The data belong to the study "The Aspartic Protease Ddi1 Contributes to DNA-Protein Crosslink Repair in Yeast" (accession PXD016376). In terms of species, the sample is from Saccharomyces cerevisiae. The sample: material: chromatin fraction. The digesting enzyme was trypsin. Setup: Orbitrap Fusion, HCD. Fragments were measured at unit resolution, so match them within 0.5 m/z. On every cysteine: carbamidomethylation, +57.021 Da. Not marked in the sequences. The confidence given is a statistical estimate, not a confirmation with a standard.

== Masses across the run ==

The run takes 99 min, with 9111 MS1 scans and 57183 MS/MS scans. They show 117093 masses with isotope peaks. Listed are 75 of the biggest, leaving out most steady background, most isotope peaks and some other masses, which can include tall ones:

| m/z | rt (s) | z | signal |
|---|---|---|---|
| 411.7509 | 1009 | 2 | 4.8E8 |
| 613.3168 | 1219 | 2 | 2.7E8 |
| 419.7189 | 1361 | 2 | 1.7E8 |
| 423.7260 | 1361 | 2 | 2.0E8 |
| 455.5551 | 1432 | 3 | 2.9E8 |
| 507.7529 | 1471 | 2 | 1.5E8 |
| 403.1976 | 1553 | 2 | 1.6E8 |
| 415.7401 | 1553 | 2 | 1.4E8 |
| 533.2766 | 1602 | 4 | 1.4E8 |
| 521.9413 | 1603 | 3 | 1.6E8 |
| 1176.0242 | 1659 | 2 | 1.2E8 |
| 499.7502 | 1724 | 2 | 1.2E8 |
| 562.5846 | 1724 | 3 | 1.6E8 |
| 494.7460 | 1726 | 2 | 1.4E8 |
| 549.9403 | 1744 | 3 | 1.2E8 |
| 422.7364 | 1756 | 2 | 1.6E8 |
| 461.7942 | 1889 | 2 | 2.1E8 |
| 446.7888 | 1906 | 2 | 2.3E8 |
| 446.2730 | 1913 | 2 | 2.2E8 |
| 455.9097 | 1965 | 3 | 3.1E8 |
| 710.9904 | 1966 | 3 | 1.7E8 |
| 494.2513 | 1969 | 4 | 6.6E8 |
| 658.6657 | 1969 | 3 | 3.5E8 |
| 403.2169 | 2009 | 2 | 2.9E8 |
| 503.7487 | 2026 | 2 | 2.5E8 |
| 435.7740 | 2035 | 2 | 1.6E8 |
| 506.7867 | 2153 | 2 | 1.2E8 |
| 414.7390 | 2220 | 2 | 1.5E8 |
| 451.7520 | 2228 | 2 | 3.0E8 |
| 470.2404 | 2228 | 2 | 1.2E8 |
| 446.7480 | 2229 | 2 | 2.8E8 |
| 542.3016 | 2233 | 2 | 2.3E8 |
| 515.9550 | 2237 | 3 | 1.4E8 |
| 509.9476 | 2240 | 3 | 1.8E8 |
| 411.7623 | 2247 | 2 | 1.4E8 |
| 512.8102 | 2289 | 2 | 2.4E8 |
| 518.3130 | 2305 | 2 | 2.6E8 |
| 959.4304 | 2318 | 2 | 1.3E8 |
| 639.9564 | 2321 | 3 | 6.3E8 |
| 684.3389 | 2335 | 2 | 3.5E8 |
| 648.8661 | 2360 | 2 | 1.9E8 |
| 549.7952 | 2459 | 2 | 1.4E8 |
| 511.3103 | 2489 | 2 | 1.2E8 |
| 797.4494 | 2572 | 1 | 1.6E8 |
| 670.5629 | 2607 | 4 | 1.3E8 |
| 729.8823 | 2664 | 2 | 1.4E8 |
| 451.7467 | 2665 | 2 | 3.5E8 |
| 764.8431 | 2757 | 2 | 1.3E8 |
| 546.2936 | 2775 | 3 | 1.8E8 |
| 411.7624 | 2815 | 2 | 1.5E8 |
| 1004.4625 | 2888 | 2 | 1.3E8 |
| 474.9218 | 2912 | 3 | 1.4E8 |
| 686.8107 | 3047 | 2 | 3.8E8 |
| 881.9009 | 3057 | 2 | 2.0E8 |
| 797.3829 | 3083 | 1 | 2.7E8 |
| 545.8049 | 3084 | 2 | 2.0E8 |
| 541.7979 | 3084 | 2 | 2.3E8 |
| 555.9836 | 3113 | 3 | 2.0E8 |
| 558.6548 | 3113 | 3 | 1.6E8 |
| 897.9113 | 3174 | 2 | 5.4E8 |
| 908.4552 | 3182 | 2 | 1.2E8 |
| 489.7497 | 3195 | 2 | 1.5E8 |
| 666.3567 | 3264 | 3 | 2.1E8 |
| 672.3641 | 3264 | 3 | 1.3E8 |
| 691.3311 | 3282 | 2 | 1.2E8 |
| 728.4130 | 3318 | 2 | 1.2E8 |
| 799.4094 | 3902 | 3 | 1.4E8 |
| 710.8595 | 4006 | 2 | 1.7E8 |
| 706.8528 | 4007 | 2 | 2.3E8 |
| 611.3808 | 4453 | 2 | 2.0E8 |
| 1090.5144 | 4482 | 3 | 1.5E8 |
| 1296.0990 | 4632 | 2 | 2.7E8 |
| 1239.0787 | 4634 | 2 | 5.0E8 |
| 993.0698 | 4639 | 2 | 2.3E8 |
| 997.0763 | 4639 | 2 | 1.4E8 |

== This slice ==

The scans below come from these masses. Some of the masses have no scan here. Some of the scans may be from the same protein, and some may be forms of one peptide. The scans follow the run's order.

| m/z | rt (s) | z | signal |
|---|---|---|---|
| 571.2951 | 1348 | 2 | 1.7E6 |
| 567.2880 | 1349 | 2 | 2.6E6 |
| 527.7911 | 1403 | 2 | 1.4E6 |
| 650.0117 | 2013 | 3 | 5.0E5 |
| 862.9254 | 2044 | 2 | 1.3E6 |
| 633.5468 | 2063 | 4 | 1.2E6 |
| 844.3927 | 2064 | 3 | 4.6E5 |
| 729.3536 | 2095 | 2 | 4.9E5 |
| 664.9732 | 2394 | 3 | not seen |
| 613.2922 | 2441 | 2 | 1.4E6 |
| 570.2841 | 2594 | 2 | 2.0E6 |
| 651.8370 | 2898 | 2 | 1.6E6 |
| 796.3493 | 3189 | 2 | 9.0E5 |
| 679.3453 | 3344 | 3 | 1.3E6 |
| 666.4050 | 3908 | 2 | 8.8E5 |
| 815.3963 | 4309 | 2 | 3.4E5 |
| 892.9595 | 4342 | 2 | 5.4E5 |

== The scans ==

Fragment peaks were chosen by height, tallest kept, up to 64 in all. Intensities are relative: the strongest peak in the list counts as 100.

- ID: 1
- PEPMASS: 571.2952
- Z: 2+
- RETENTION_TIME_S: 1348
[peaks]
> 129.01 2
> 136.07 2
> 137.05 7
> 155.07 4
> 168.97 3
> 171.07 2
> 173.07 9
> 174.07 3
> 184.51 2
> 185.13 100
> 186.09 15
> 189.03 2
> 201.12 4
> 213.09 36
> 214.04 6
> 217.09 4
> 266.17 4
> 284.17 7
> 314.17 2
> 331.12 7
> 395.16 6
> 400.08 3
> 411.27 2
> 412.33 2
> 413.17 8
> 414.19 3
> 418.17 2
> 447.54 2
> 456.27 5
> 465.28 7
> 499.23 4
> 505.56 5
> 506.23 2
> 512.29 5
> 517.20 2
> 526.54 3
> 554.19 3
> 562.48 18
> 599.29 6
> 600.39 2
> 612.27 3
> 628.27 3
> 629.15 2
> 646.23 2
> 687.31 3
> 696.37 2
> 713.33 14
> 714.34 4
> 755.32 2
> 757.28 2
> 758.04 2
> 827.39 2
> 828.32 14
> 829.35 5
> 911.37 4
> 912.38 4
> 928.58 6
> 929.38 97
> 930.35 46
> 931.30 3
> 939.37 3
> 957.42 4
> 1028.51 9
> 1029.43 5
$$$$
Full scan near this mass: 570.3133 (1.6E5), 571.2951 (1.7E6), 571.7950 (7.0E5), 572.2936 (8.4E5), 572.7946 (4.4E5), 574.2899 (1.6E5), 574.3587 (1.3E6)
Candidate: LVTDNSVEEK(+8.01) 0.99
Annotation: 155.07 is y1 | 284.17 is y2 | 413.17 is y3 | 512.29 is y4 | 599.29 is y5 | 713.33 is y6 | 828.32 is y7 | 929.38 is y8 | 465.28 is y8^2 | 1028.51 is y9 | 213.09 is b2 | 314.17 is b3 | 137.05 is y1-H2O | 266.17 is y2-H2O | 395.16 is y3-H2O | 911.37 is y8-H2O | 912.38 is y8-NH3 | 411.27 is b4-H2O | 612.27 is b6-H2O | 185.13 is a2 | 562.48 is precursor-H2O^2 | 414.19 is y3 iso1 | 600.39 is y5 iso1 | 714.34 is y6 iso1 | 829.35 is y7 iso1 | 930.35 is y8 iso1 | 1029.43 is y9 iso1

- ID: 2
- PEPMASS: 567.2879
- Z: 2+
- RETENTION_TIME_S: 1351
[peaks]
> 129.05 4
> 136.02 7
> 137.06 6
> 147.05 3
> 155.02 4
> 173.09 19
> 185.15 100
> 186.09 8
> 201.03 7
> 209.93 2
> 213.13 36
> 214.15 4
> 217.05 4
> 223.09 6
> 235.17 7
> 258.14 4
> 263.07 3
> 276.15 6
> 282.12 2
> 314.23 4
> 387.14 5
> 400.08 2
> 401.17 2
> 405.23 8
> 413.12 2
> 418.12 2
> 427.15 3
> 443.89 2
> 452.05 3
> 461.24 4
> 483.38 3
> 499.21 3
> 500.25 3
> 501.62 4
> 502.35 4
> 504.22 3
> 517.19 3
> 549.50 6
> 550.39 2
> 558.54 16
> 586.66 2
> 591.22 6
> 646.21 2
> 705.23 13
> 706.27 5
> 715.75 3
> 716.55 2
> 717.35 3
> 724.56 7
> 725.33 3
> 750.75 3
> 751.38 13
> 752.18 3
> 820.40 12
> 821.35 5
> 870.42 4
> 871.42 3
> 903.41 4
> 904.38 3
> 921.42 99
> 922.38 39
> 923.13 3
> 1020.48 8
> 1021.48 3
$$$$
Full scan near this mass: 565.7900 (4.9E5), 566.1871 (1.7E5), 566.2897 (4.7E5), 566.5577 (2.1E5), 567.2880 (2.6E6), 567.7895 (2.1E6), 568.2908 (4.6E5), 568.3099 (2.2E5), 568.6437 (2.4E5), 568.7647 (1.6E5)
Against scan 1, the neutral mass is about 8.01 Da lighter. Recurring here: that scan's b2 and b3. Shifted by that mass: that scan's y1 to 147.05, y2 to 276.15, y3 to 405.23, y4 to 504.22, y5 to 591.22.
Candidate: LVTDNSVEEK 0.99
Annotation: 147.05 is y1 | 276.15 is y2 | 405.23 is y3 | 504.22 is y4 | 591.22 is y5 | 705.23 is y6 | 820.40 is y7 | 921.42 is y8 | 461.24 is y8^2 | 1020.48 is y9 | 213.13 is b2 | 314.23 is b3 | 129.05 is y1-H2O | 258.14 is y2-H2O | 387.14 is y3-H2O | 903.41 is y8-H2O | 185.15 is a2 | 558.54 is precursor-H2O^2 | 706.27 is y6 iso1 | 821.35 is y7 iso1 | 922.38 is y8 iso1 | 1021.48 is y9 iso1

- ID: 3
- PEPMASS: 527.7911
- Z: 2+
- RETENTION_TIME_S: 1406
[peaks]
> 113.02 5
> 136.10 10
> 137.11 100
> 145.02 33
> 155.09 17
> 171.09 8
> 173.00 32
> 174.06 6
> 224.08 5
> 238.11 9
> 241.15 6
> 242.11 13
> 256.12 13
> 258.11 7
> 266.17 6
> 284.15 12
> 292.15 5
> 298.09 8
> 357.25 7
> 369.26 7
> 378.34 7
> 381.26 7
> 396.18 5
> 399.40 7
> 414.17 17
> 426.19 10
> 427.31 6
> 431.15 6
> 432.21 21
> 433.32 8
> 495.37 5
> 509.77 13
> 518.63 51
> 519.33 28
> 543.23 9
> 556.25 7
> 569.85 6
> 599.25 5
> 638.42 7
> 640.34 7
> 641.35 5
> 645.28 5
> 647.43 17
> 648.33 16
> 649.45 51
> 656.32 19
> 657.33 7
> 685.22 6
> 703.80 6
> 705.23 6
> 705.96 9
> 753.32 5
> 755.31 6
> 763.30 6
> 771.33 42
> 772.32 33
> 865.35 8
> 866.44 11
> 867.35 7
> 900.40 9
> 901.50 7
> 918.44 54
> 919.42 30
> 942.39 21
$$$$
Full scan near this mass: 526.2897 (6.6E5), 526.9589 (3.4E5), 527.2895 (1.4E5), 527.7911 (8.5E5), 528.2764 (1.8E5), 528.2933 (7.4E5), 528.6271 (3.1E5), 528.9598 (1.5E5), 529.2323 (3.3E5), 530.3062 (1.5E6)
Candidate: K(+8.01)FDLEGTTK(+8.01) 0.99
Annotation: 155.09 is y1 | 357.25 is y3 | 414.17 is y4 | 543.23 is y5 | 656.32 is y6 | 771.33 is y7 | 918.44 is y8 | 284.15 is b2 | 900.40 is b8 | 137.11 is y1-H2O | 238.11 is y2-H2O | 396.18 is y4-H2O | 753.32 is y7-H2O | 266.17 is b2-H2O | 381.26 is b3-H2O | 495.37 is b4-NH3 | 256.12 is y2 or a2 | 518.63 is precursor-H2O^2 | 657.33 is y6 iso1 | 919.42 is y8 iso1

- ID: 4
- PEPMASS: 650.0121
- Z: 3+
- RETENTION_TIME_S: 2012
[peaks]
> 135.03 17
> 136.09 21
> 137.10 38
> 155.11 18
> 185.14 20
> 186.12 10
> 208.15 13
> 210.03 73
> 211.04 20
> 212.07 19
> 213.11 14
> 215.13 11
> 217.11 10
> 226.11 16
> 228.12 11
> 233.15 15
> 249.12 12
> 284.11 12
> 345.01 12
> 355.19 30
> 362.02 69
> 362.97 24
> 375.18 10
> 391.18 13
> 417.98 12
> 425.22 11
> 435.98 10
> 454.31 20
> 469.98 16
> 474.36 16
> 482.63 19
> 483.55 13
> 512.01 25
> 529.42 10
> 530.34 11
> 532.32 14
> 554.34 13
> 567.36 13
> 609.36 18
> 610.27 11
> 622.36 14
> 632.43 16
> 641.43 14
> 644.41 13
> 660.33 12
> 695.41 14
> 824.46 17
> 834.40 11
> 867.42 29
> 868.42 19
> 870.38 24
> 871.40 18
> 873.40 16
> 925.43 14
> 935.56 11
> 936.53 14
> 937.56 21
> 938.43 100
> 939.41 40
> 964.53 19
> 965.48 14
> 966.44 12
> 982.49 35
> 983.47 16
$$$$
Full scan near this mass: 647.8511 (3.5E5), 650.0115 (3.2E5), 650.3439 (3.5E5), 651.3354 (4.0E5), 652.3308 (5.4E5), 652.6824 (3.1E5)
Candidate: AK(+8.01)IEDTSNVGTEQLVAEK(+8.01) 0.99
Annotation: 155.11 is y1 | 284.11 is y2 | 355.19 is y3 | 454.31 is y4 | 567.36 is y5 | 695.41 is y6 | 824.46 is y7 | 925.43 is y8 | 982.49 is y9 | 208.15 is b2 | 867.42 is b8 | 137.10 is y1-H2O | 868.42 is b8 iso1 | 983.47 is y9 iso1

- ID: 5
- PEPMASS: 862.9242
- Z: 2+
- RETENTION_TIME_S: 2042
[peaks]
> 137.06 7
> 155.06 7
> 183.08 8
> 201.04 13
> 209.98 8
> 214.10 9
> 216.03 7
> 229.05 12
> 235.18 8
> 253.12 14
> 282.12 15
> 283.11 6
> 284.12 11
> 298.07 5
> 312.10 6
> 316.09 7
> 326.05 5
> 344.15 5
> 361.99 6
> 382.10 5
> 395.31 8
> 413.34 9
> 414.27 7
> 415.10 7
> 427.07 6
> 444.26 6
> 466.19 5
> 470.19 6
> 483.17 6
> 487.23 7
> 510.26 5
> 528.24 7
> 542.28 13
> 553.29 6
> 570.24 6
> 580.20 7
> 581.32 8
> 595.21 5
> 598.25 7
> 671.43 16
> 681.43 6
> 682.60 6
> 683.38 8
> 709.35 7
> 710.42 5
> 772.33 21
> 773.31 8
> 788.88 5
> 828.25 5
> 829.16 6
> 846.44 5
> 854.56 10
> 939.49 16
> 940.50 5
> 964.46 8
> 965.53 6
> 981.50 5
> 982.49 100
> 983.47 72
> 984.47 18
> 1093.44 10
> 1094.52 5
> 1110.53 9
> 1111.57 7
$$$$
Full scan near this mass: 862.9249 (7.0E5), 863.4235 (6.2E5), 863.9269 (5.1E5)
Candidate: LSVNNSQPLTEEEEK(+8.01) 0.99
Annotation: 155.06 is y1 | 284.12 is y2 | 413.34 is y3 | 542.28 is y4 | 671.43 is y5 | 772.33 is y6 | 982.49 is y8 | 1110.53 is y9 | 201.04 is b2 | 414.27 is b4 | 528.24 is b5 | 137.06 is y1-H2O | 964.46 is y8-H2O | 1093.44 is y9-NH3 | 183.08 is b2-H2O | 282.12 is b3-H2O | 510.26 is b5-H2O | 598.25 is b6-NH3 | 773.31 is y6 iso1 | 983.47 is y8 iso1 | 1094.52 is y9-NH3 iso1 | 1111.57 is y9 iso1

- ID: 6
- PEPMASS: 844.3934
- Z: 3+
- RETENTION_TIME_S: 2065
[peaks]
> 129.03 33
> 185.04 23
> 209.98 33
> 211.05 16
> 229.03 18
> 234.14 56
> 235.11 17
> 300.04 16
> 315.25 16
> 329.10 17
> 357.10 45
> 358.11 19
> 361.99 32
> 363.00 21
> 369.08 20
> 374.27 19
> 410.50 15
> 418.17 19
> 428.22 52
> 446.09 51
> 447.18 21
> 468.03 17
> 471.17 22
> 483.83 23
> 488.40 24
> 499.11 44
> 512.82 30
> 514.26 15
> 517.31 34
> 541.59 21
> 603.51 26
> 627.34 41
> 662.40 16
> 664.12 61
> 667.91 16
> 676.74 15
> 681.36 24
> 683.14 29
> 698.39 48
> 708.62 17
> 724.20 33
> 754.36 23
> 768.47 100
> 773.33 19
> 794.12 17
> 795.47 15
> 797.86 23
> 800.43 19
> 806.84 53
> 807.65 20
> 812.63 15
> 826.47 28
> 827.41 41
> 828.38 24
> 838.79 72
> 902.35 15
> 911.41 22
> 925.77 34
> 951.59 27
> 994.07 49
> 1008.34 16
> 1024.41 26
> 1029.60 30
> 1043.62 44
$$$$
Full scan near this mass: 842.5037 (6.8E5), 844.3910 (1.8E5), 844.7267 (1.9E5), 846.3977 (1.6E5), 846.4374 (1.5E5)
Candidate: IDGSTAHEDRIQAIDDYNAPDSK 0.99
Annotation: 234.14 is y2 | 446.09 is y4 | 517.31 is y5 | 1024.41 is y9 | 512.82 is y9^2 | 925.77 is y16^2 | 994.07 is y17^2 | 1029.60 is y18^2 | 768.47 is y21^3 | 806.84 is y22^3 | 229.03 is b2 | 662.40 is b12^2 | 754.36 is b14^2 | 1008.34 is b18^2 | 1043.62 is b19^2 | 129.03 is y1-H2O | 838.79 is precursor-H2O^3 | 447.18 is y4 iso1

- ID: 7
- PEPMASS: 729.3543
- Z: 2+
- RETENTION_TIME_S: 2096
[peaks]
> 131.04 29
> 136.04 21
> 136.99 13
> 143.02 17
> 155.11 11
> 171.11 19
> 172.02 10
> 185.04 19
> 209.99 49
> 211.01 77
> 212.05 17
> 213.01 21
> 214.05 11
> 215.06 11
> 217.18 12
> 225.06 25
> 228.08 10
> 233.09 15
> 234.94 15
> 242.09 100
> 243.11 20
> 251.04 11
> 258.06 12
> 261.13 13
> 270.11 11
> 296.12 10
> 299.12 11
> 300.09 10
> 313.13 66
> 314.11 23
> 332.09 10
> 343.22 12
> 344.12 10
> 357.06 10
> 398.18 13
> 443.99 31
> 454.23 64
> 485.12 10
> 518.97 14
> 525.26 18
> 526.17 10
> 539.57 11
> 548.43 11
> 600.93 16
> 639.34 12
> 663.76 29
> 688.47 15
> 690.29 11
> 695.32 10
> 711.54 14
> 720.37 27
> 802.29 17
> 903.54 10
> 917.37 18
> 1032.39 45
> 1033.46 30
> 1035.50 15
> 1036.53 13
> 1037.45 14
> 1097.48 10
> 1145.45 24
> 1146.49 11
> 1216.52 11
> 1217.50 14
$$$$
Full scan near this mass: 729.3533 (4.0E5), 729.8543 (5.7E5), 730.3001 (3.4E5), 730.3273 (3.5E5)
Candidate: IQAIDDYNAPDSK(+8.01) 0.90; IQAIDDYNAPSDK(+8.01) 0.10
These differ by one swap of neighbours.
Annotation for the first candidate: 155.11 is y1 | 357.06 is y3 | 454.23 is y4 | 525.26 is y5 | 639.34 is y6 | 802.29 is y7 | 917.37 is y8 | 1032.39 is y9 | 1145.45 is y10 | 313.13 is b3 | 296.12 is b3-NH3 | 398.18 is a4 | 225.06 is b2-NH3 or y2-NH3 | 242.09 is y2 or b2 | 1216.52 is y11 or b11 | 720.37 is precursor-H2O^2 | 136.04 is Y immonium | 1033.46 is y9 iso1 | 1146.49 is y10 iso1

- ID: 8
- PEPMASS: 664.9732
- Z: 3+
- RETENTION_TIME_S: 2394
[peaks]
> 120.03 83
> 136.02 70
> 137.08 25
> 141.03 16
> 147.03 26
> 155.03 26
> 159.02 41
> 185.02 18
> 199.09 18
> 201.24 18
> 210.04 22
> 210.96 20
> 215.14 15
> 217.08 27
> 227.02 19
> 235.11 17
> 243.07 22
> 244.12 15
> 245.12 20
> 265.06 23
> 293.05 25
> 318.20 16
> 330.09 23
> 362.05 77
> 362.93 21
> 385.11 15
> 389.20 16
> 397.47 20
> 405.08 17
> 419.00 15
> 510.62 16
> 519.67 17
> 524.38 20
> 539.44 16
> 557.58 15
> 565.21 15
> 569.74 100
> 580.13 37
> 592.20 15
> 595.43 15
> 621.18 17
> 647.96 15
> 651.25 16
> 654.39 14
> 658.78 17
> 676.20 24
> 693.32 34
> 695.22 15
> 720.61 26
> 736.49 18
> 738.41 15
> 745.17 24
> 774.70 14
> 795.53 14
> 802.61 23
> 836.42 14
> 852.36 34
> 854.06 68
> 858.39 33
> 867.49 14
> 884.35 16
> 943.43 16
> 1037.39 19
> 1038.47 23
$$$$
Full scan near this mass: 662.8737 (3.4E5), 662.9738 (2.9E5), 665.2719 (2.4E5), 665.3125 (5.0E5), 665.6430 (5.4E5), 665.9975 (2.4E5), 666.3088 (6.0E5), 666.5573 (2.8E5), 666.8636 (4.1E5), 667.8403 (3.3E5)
Candidate: FNQDSAYEWNGQDFK(+8.01)K(+8.01) 0.65
Annotation: 155.03 is y1 | 738.41 is y6 | 852.36 is y7 | 1038.47 is y8 | 519.67 is y8^2 | 745.17 is y12^2 | 802.61 is y13^2 | 592.20 is b5 | 245.12 is b2-NH3 | 362.05 is a3 | 120.03 is F immonium | 136.02 is Y immonium | 159.02 is W immonium

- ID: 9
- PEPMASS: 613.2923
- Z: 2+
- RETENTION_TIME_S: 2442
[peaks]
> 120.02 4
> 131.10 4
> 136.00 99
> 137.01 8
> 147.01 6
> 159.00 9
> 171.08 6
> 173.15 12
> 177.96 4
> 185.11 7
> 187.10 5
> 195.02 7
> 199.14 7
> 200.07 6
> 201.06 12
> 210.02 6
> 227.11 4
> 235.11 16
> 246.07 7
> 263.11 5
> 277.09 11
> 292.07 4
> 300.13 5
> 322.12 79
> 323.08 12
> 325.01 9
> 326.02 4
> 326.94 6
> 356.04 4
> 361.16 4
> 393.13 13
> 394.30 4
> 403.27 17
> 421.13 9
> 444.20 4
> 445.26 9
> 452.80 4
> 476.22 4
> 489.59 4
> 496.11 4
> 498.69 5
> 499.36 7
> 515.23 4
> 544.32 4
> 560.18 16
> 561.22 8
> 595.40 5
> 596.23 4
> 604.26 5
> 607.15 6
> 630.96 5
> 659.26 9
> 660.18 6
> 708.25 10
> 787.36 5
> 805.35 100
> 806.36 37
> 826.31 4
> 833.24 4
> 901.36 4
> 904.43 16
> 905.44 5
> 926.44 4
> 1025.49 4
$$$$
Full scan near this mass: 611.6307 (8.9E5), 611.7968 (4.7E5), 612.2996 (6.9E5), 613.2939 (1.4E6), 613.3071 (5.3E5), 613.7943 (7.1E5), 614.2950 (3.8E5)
Candidate: TGYVPTMDDVK 0.99
Annotation: 147.01 is y1 | 246.07 is y2 | 361.16 is y3 | 476.22 is y4 | 607.15 is y5 | 708.25 is y6 | 805.35 is y7 | 904.43 is y8 | 452.80 is y8^2 | 159.00 is b2 | 322.12 is b3 | 421.13 is b4 | 787.36 is y7-H2O | 131.10 is a2 | 393.13 is a4 | 403.27 is y7^2 or b4-H2O | 604.26 is precursor-H2O^2 | 136.00 is Y immonium | 806.36 is y7 iso1 | 905.44 is y8 iso1

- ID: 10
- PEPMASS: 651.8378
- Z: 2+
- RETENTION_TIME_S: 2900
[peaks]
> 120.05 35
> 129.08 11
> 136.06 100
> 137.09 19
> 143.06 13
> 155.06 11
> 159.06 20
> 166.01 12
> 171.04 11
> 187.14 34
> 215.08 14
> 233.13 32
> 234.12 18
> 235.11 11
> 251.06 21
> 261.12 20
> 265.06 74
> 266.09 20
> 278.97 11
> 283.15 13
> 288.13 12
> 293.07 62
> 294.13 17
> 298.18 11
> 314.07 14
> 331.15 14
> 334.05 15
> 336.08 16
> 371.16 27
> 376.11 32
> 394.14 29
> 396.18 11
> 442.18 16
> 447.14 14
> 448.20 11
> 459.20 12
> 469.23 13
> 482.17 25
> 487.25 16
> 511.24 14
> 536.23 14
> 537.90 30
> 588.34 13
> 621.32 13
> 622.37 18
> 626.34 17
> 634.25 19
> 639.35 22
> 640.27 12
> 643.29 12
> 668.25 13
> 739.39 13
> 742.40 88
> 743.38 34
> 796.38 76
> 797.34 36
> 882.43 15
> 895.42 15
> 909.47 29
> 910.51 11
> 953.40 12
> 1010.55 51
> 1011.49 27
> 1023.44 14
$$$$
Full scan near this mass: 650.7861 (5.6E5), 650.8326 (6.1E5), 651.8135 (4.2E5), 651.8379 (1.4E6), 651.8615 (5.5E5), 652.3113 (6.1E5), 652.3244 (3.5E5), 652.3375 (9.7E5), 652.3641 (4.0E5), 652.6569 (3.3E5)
Candidate: YETLGLDDLQK(+8.01) 0.99
Annotation: 155.06 is y1 | 283.15 is y2 | 396.18 is y3 | 511.24 is y4 | 626.34 is y5 | 739.39 is y6 | 796.38 is y7 | 909.47 is y8 | 1010.55 is y9 | 293.07 is b2 | 394.14 is b3 | 376.11 is b3-H2O | 265.06 is a2 | 536.23 is a5 | 797.34 is y7 iso1 | 910.51 is y8 iso1 | 1011.49 is y9 iso1

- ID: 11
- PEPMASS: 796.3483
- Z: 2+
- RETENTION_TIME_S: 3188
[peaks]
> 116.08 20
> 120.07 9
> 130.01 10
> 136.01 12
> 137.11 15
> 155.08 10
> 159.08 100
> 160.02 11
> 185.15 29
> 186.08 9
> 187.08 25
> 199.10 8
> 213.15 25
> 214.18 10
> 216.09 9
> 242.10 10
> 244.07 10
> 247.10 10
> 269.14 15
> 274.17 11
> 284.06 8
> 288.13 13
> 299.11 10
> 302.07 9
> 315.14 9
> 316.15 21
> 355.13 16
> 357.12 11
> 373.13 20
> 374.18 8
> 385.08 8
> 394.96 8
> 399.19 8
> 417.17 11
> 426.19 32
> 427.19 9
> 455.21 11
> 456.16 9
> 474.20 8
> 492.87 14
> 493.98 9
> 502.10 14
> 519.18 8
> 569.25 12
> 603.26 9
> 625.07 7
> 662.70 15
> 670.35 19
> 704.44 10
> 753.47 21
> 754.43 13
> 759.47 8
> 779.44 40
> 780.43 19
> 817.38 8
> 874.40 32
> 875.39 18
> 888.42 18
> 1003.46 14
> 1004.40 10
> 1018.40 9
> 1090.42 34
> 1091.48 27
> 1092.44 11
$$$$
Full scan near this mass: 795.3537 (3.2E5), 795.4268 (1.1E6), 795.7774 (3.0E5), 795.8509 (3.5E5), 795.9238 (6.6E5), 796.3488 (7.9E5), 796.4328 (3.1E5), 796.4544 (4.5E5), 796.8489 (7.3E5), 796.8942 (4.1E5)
Candidate: ADWESEGFTNWNK(+8.01) 0.99
Annotation: 155.08 is y1 | 269.14 is y2 | 455.21 is y3 | 569.25 is y4 | 670.35 is y5 | 817.38 is y6 | 874.40 is y7 | 1003.46 is y8 | 1090.42 is y9 | 187.08 is b2 | 373.13 is b3 | 502.10 is b4 | 137.11 is y1-H2O | 355.13 is b3-H2O | 474.20 is a4 | 120.07 is F immonium | 875.39 is y7 iso1 | 1004.40 is y8 iso1 | 1091.48 is y9 iso1

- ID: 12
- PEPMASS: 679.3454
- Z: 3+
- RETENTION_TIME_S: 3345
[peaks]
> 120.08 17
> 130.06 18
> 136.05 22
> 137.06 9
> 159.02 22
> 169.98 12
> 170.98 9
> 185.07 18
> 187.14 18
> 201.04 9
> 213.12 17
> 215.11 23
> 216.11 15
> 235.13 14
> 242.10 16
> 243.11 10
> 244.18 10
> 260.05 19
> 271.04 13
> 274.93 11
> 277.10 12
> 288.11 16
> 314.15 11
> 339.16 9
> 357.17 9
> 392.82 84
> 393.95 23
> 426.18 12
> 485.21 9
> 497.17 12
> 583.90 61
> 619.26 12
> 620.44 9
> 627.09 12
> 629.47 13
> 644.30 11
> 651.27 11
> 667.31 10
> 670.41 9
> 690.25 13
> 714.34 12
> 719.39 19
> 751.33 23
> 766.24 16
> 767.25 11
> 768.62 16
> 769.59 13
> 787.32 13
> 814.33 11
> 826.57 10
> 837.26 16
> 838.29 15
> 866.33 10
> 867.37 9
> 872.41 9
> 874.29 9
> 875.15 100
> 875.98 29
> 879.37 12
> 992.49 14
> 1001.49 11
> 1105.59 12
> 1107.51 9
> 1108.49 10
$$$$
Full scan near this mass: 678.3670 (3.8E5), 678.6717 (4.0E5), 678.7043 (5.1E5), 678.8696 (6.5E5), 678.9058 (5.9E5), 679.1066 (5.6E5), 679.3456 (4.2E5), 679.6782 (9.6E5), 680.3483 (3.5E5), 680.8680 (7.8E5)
Candidate: WTPDVNAFILQGDK(+8.01)EER(+10.01) 0.99
Annotation: 185.07 is y1 | 314.15 is y2 | 751.33 is y6 | 879.37 is y7 | 992.49 is y8 | 1105.59 is y9 | 627.09 is y10^2 | 719.39 is y12^2 | 826.57 is y14^2 | 875.15 is y15^2 | 583.90 is y15^3 | 288.11 is b2 | 392.82 is b7^2 | 426.18 is y3-NH3 | 766.24 is b7-H2O | 260.05 is a2 | 357.17 is a3 or b6^2 | 120.08 is F immonium | 159.02 is W immonium

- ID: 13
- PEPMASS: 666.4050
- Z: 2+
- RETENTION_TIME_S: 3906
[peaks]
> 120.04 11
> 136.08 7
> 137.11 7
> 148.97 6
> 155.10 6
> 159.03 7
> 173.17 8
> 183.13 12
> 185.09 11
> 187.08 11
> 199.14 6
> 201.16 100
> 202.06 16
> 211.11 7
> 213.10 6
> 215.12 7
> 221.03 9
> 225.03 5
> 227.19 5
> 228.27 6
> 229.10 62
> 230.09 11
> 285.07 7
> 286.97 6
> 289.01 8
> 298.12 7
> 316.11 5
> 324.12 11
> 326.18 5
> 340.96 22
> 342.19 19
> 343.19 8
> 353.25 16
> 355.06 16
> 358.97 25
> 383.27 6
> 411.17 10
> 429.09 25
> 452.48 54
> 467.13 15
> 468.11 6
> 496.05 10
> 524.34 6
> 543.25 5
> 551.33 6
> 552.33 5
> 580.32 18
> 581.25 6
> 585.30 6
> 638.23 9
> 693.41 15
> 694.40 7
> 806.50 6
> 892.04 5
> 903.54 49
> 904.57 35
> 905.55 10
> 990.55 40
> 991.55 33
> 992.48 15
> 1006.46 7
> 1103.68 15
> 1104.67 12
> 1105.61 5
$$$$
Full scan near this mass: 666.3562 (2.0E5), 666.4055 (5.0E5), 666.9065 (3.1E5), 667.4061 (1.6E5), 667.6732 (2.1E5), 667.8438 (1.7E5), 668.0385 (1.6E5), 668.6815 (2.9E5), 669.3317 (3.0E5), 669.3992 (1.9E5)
Candidate: DIISPLLLNPTK(+8.01) 0.99
Annotation: 155.10 is y1 | 353.25 is y3 | 467.13 is y4 | 580.32 is y5 | 693.41 is y6 | 806.50 is y7 | 903.54 is y8 | 452.48 is y8^2 | 990.55 is y9 | 496.05 is y9^2 | 1103.68 is y10 | 229.10 is b2 | 342.19 is b3 | 429.09 is b4 | 211.11 is b2-H2O | 324.12 is b3-H2O | 411.17 is b4-H2O | 201.16 is a2 | 468.11 is y4 iso1 | 581.25 is y5 iso1 | 694.40 is y6 iso1 | 904.57 is y8 iso1 | 1104.67 is y10 iso1

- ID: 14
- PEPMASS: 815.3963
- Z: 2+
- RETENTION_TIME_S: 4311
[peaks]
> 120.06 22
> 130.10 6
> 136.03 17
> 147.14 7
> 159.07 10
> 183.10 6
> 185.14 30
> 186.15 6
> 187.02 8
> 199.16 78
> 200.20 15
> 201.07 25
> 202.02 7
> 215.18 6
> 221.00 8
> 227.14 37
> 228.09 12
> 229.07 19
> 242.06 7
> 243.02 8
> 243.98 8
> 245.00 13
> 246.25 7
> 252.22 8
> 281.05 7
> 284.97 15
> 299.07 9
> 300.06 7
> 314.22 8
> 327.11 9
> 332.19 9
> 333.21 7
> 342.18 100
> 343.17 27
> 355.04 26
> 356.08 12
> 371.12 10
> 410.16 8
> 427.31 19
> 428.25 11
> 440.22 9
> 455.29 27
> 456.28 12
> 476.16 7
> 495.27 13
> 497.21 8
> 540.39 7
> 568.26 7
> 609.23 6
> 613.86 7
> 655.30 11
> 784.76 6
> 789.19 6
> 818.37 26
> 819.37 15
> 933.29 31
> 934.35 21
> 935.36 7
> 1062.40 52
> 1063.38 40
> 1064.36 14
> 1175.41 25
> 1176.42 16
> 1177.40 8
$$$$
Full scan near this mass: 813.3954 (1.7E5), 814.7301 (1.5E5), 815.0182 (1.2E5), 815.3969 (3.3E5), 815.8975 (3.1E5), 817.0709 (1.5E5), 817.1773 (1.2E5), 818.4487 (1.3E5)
Candidate: LLDILEDYCYFR(+10.01) 0.99
Annotation: 185.14 is y1 | 332.19 is y2 | 495.27 is y3 | 655.30 is y4 | 818.37 is y5 | 933.29 is y6 | 1062.40 is y7 | 1175.41 is y8 | 227.14 is b2 | 342.18 is b3 | 455.29 is b4 | 568.26 is b5 | 199.16 is a2 | 427.31 is a4 | 540.39 is a5 | 120.06 is F immonium | 136.03 is Y immonium | 819.37 is y5 iso1 | 934.35 is y6 iso1 | 1063.38 is y7 iso1 | 1176.42 is y8 iso1

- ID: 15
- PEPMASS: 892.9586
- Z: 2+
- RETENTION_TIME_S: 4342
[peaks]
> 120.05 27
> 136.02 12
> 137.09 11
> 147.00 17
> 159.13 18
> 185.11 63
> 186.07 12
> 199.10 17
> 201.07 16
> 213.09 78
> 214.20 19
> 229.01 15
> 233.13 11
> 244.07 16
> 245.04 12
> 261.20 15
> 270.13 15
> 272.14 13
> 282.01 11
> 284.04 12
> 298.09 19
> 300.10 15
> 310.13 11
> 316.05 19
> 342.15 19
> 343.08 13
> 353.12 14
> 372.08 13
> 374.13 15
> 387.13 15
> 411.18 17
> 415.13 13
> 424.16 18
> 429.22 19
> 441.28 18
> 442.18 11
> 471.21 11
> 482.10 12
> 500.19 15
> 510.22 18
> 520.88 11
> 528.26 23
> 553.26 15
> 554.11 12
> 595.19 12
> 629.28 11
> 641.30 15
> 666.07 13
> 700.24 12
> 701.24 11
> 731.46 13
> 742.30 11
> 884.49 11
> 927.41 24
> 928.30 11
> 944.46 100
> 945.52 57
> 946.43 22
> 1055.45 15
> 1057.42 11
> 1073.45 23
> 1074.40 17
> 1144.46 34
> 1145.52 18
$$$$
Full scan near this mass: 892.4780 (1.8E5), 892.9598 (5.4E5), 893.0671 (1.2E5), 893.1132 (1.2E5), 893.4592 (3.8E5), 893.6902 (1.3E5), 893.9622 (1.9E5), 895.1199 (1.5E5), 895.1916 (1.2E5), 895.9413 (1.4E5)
Candidate: VLLDSLAEPFFENYK 0.99
Annotation: 147.00 is y1 | 310.13 is y2 | 424.16 is y3 | 553.26 is y4 | 700.24 is y5 | 944.46 is y7 | 1073.45 is y8 | 1144.46 is y9 | 629.28 is y10^2 | 213.09 is b2 | 441.28 is b4 | 528.26 is b5 | 641.30 is b6 | 927.41 is y7-NH3 | 1055.45 is y8-H2O | 510.22 is b5-H2O | 185.11 is a2 | 500.19 is a5 | 120.05 is F immonium | 136.02 is Y immonium | 928.30 is y7-NH3 iso1 | 945.52 is y7 iso1 | 1074.40 is y8 iso1 | 1145.52 is y9 iso1

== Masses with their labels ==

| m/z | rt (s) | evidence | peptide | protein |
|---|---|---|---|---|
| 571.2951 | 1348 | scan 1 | LVTDNSVEEK(+8.01) | ISW1 |
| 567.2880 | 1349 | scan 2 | LVTDNSVEEK | ISW1 |
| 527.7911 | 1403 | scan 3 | K(+8.01)FDLEGTTK(+8.01) | ISW1 |
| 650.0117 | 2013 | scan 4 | AK(+8.01)IEDTSNVGTEQLVAEK(+8.01) | ISW1 |
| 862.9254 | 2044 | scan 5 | LSVNNSQPLTEEEEK(+8.01) | ISW1 |
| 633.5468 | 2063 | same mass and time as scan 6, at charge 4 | IDGSTAHEDRIQAIDDYNAPDSK | ISW1 |
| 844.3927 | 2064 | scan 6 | IDGSTAHEDRIQAIDDYNAPDSK | ISW1 |
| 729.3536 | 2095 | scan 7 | IQAIDDYNAPDSK(+8.01) | ISW1 |
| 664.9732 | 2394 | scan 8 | FNQDSAYEWNGQDFK(+8.01)K(+8.01) (uncertain) | ISW1, if the peptide is right |
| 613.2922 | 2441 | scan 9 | TGYVPTMDDVK | ISW1 |
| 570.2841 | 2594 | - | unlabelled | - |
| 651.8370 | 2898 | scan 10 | YETLGLDDLQK(+8.01) | ISW1 |
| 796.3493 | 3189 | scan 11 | ADWESEGFTNWNK(+8.01) | ISW1 |
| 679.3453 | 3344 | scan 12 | WTPDVNAFILQGDK(+8.01)EER(+10.01) | ISW1 |
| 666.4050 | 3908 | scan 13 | DIISPLLLNPTK(+8.01) | ISW1 |
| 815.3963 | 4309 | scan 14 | LLDILEDYCYFR(+10.01) | ISW1 (or a close relative) |
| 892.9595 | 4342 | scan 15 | VLLDSLAEPFFENYK | PSK2 |

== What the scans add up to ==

- Scans 1, 2, 3, 4, 5, 6, 7, 9, 10, 11, 12, 13 and 14: 12 peptides of ISWI chromatin-remodeling complex ATPase ISW1 (ISW1, P38144). These scans cover residues 99-107, 267-283, 530-541, 548-570, 626-635, 726-736, 757-768, 829-839, 860-874, 877-889 and 1104-1121 of its 1129 residues. 1 of the peptides could also come from a close relative. Scan 8 may belong here too.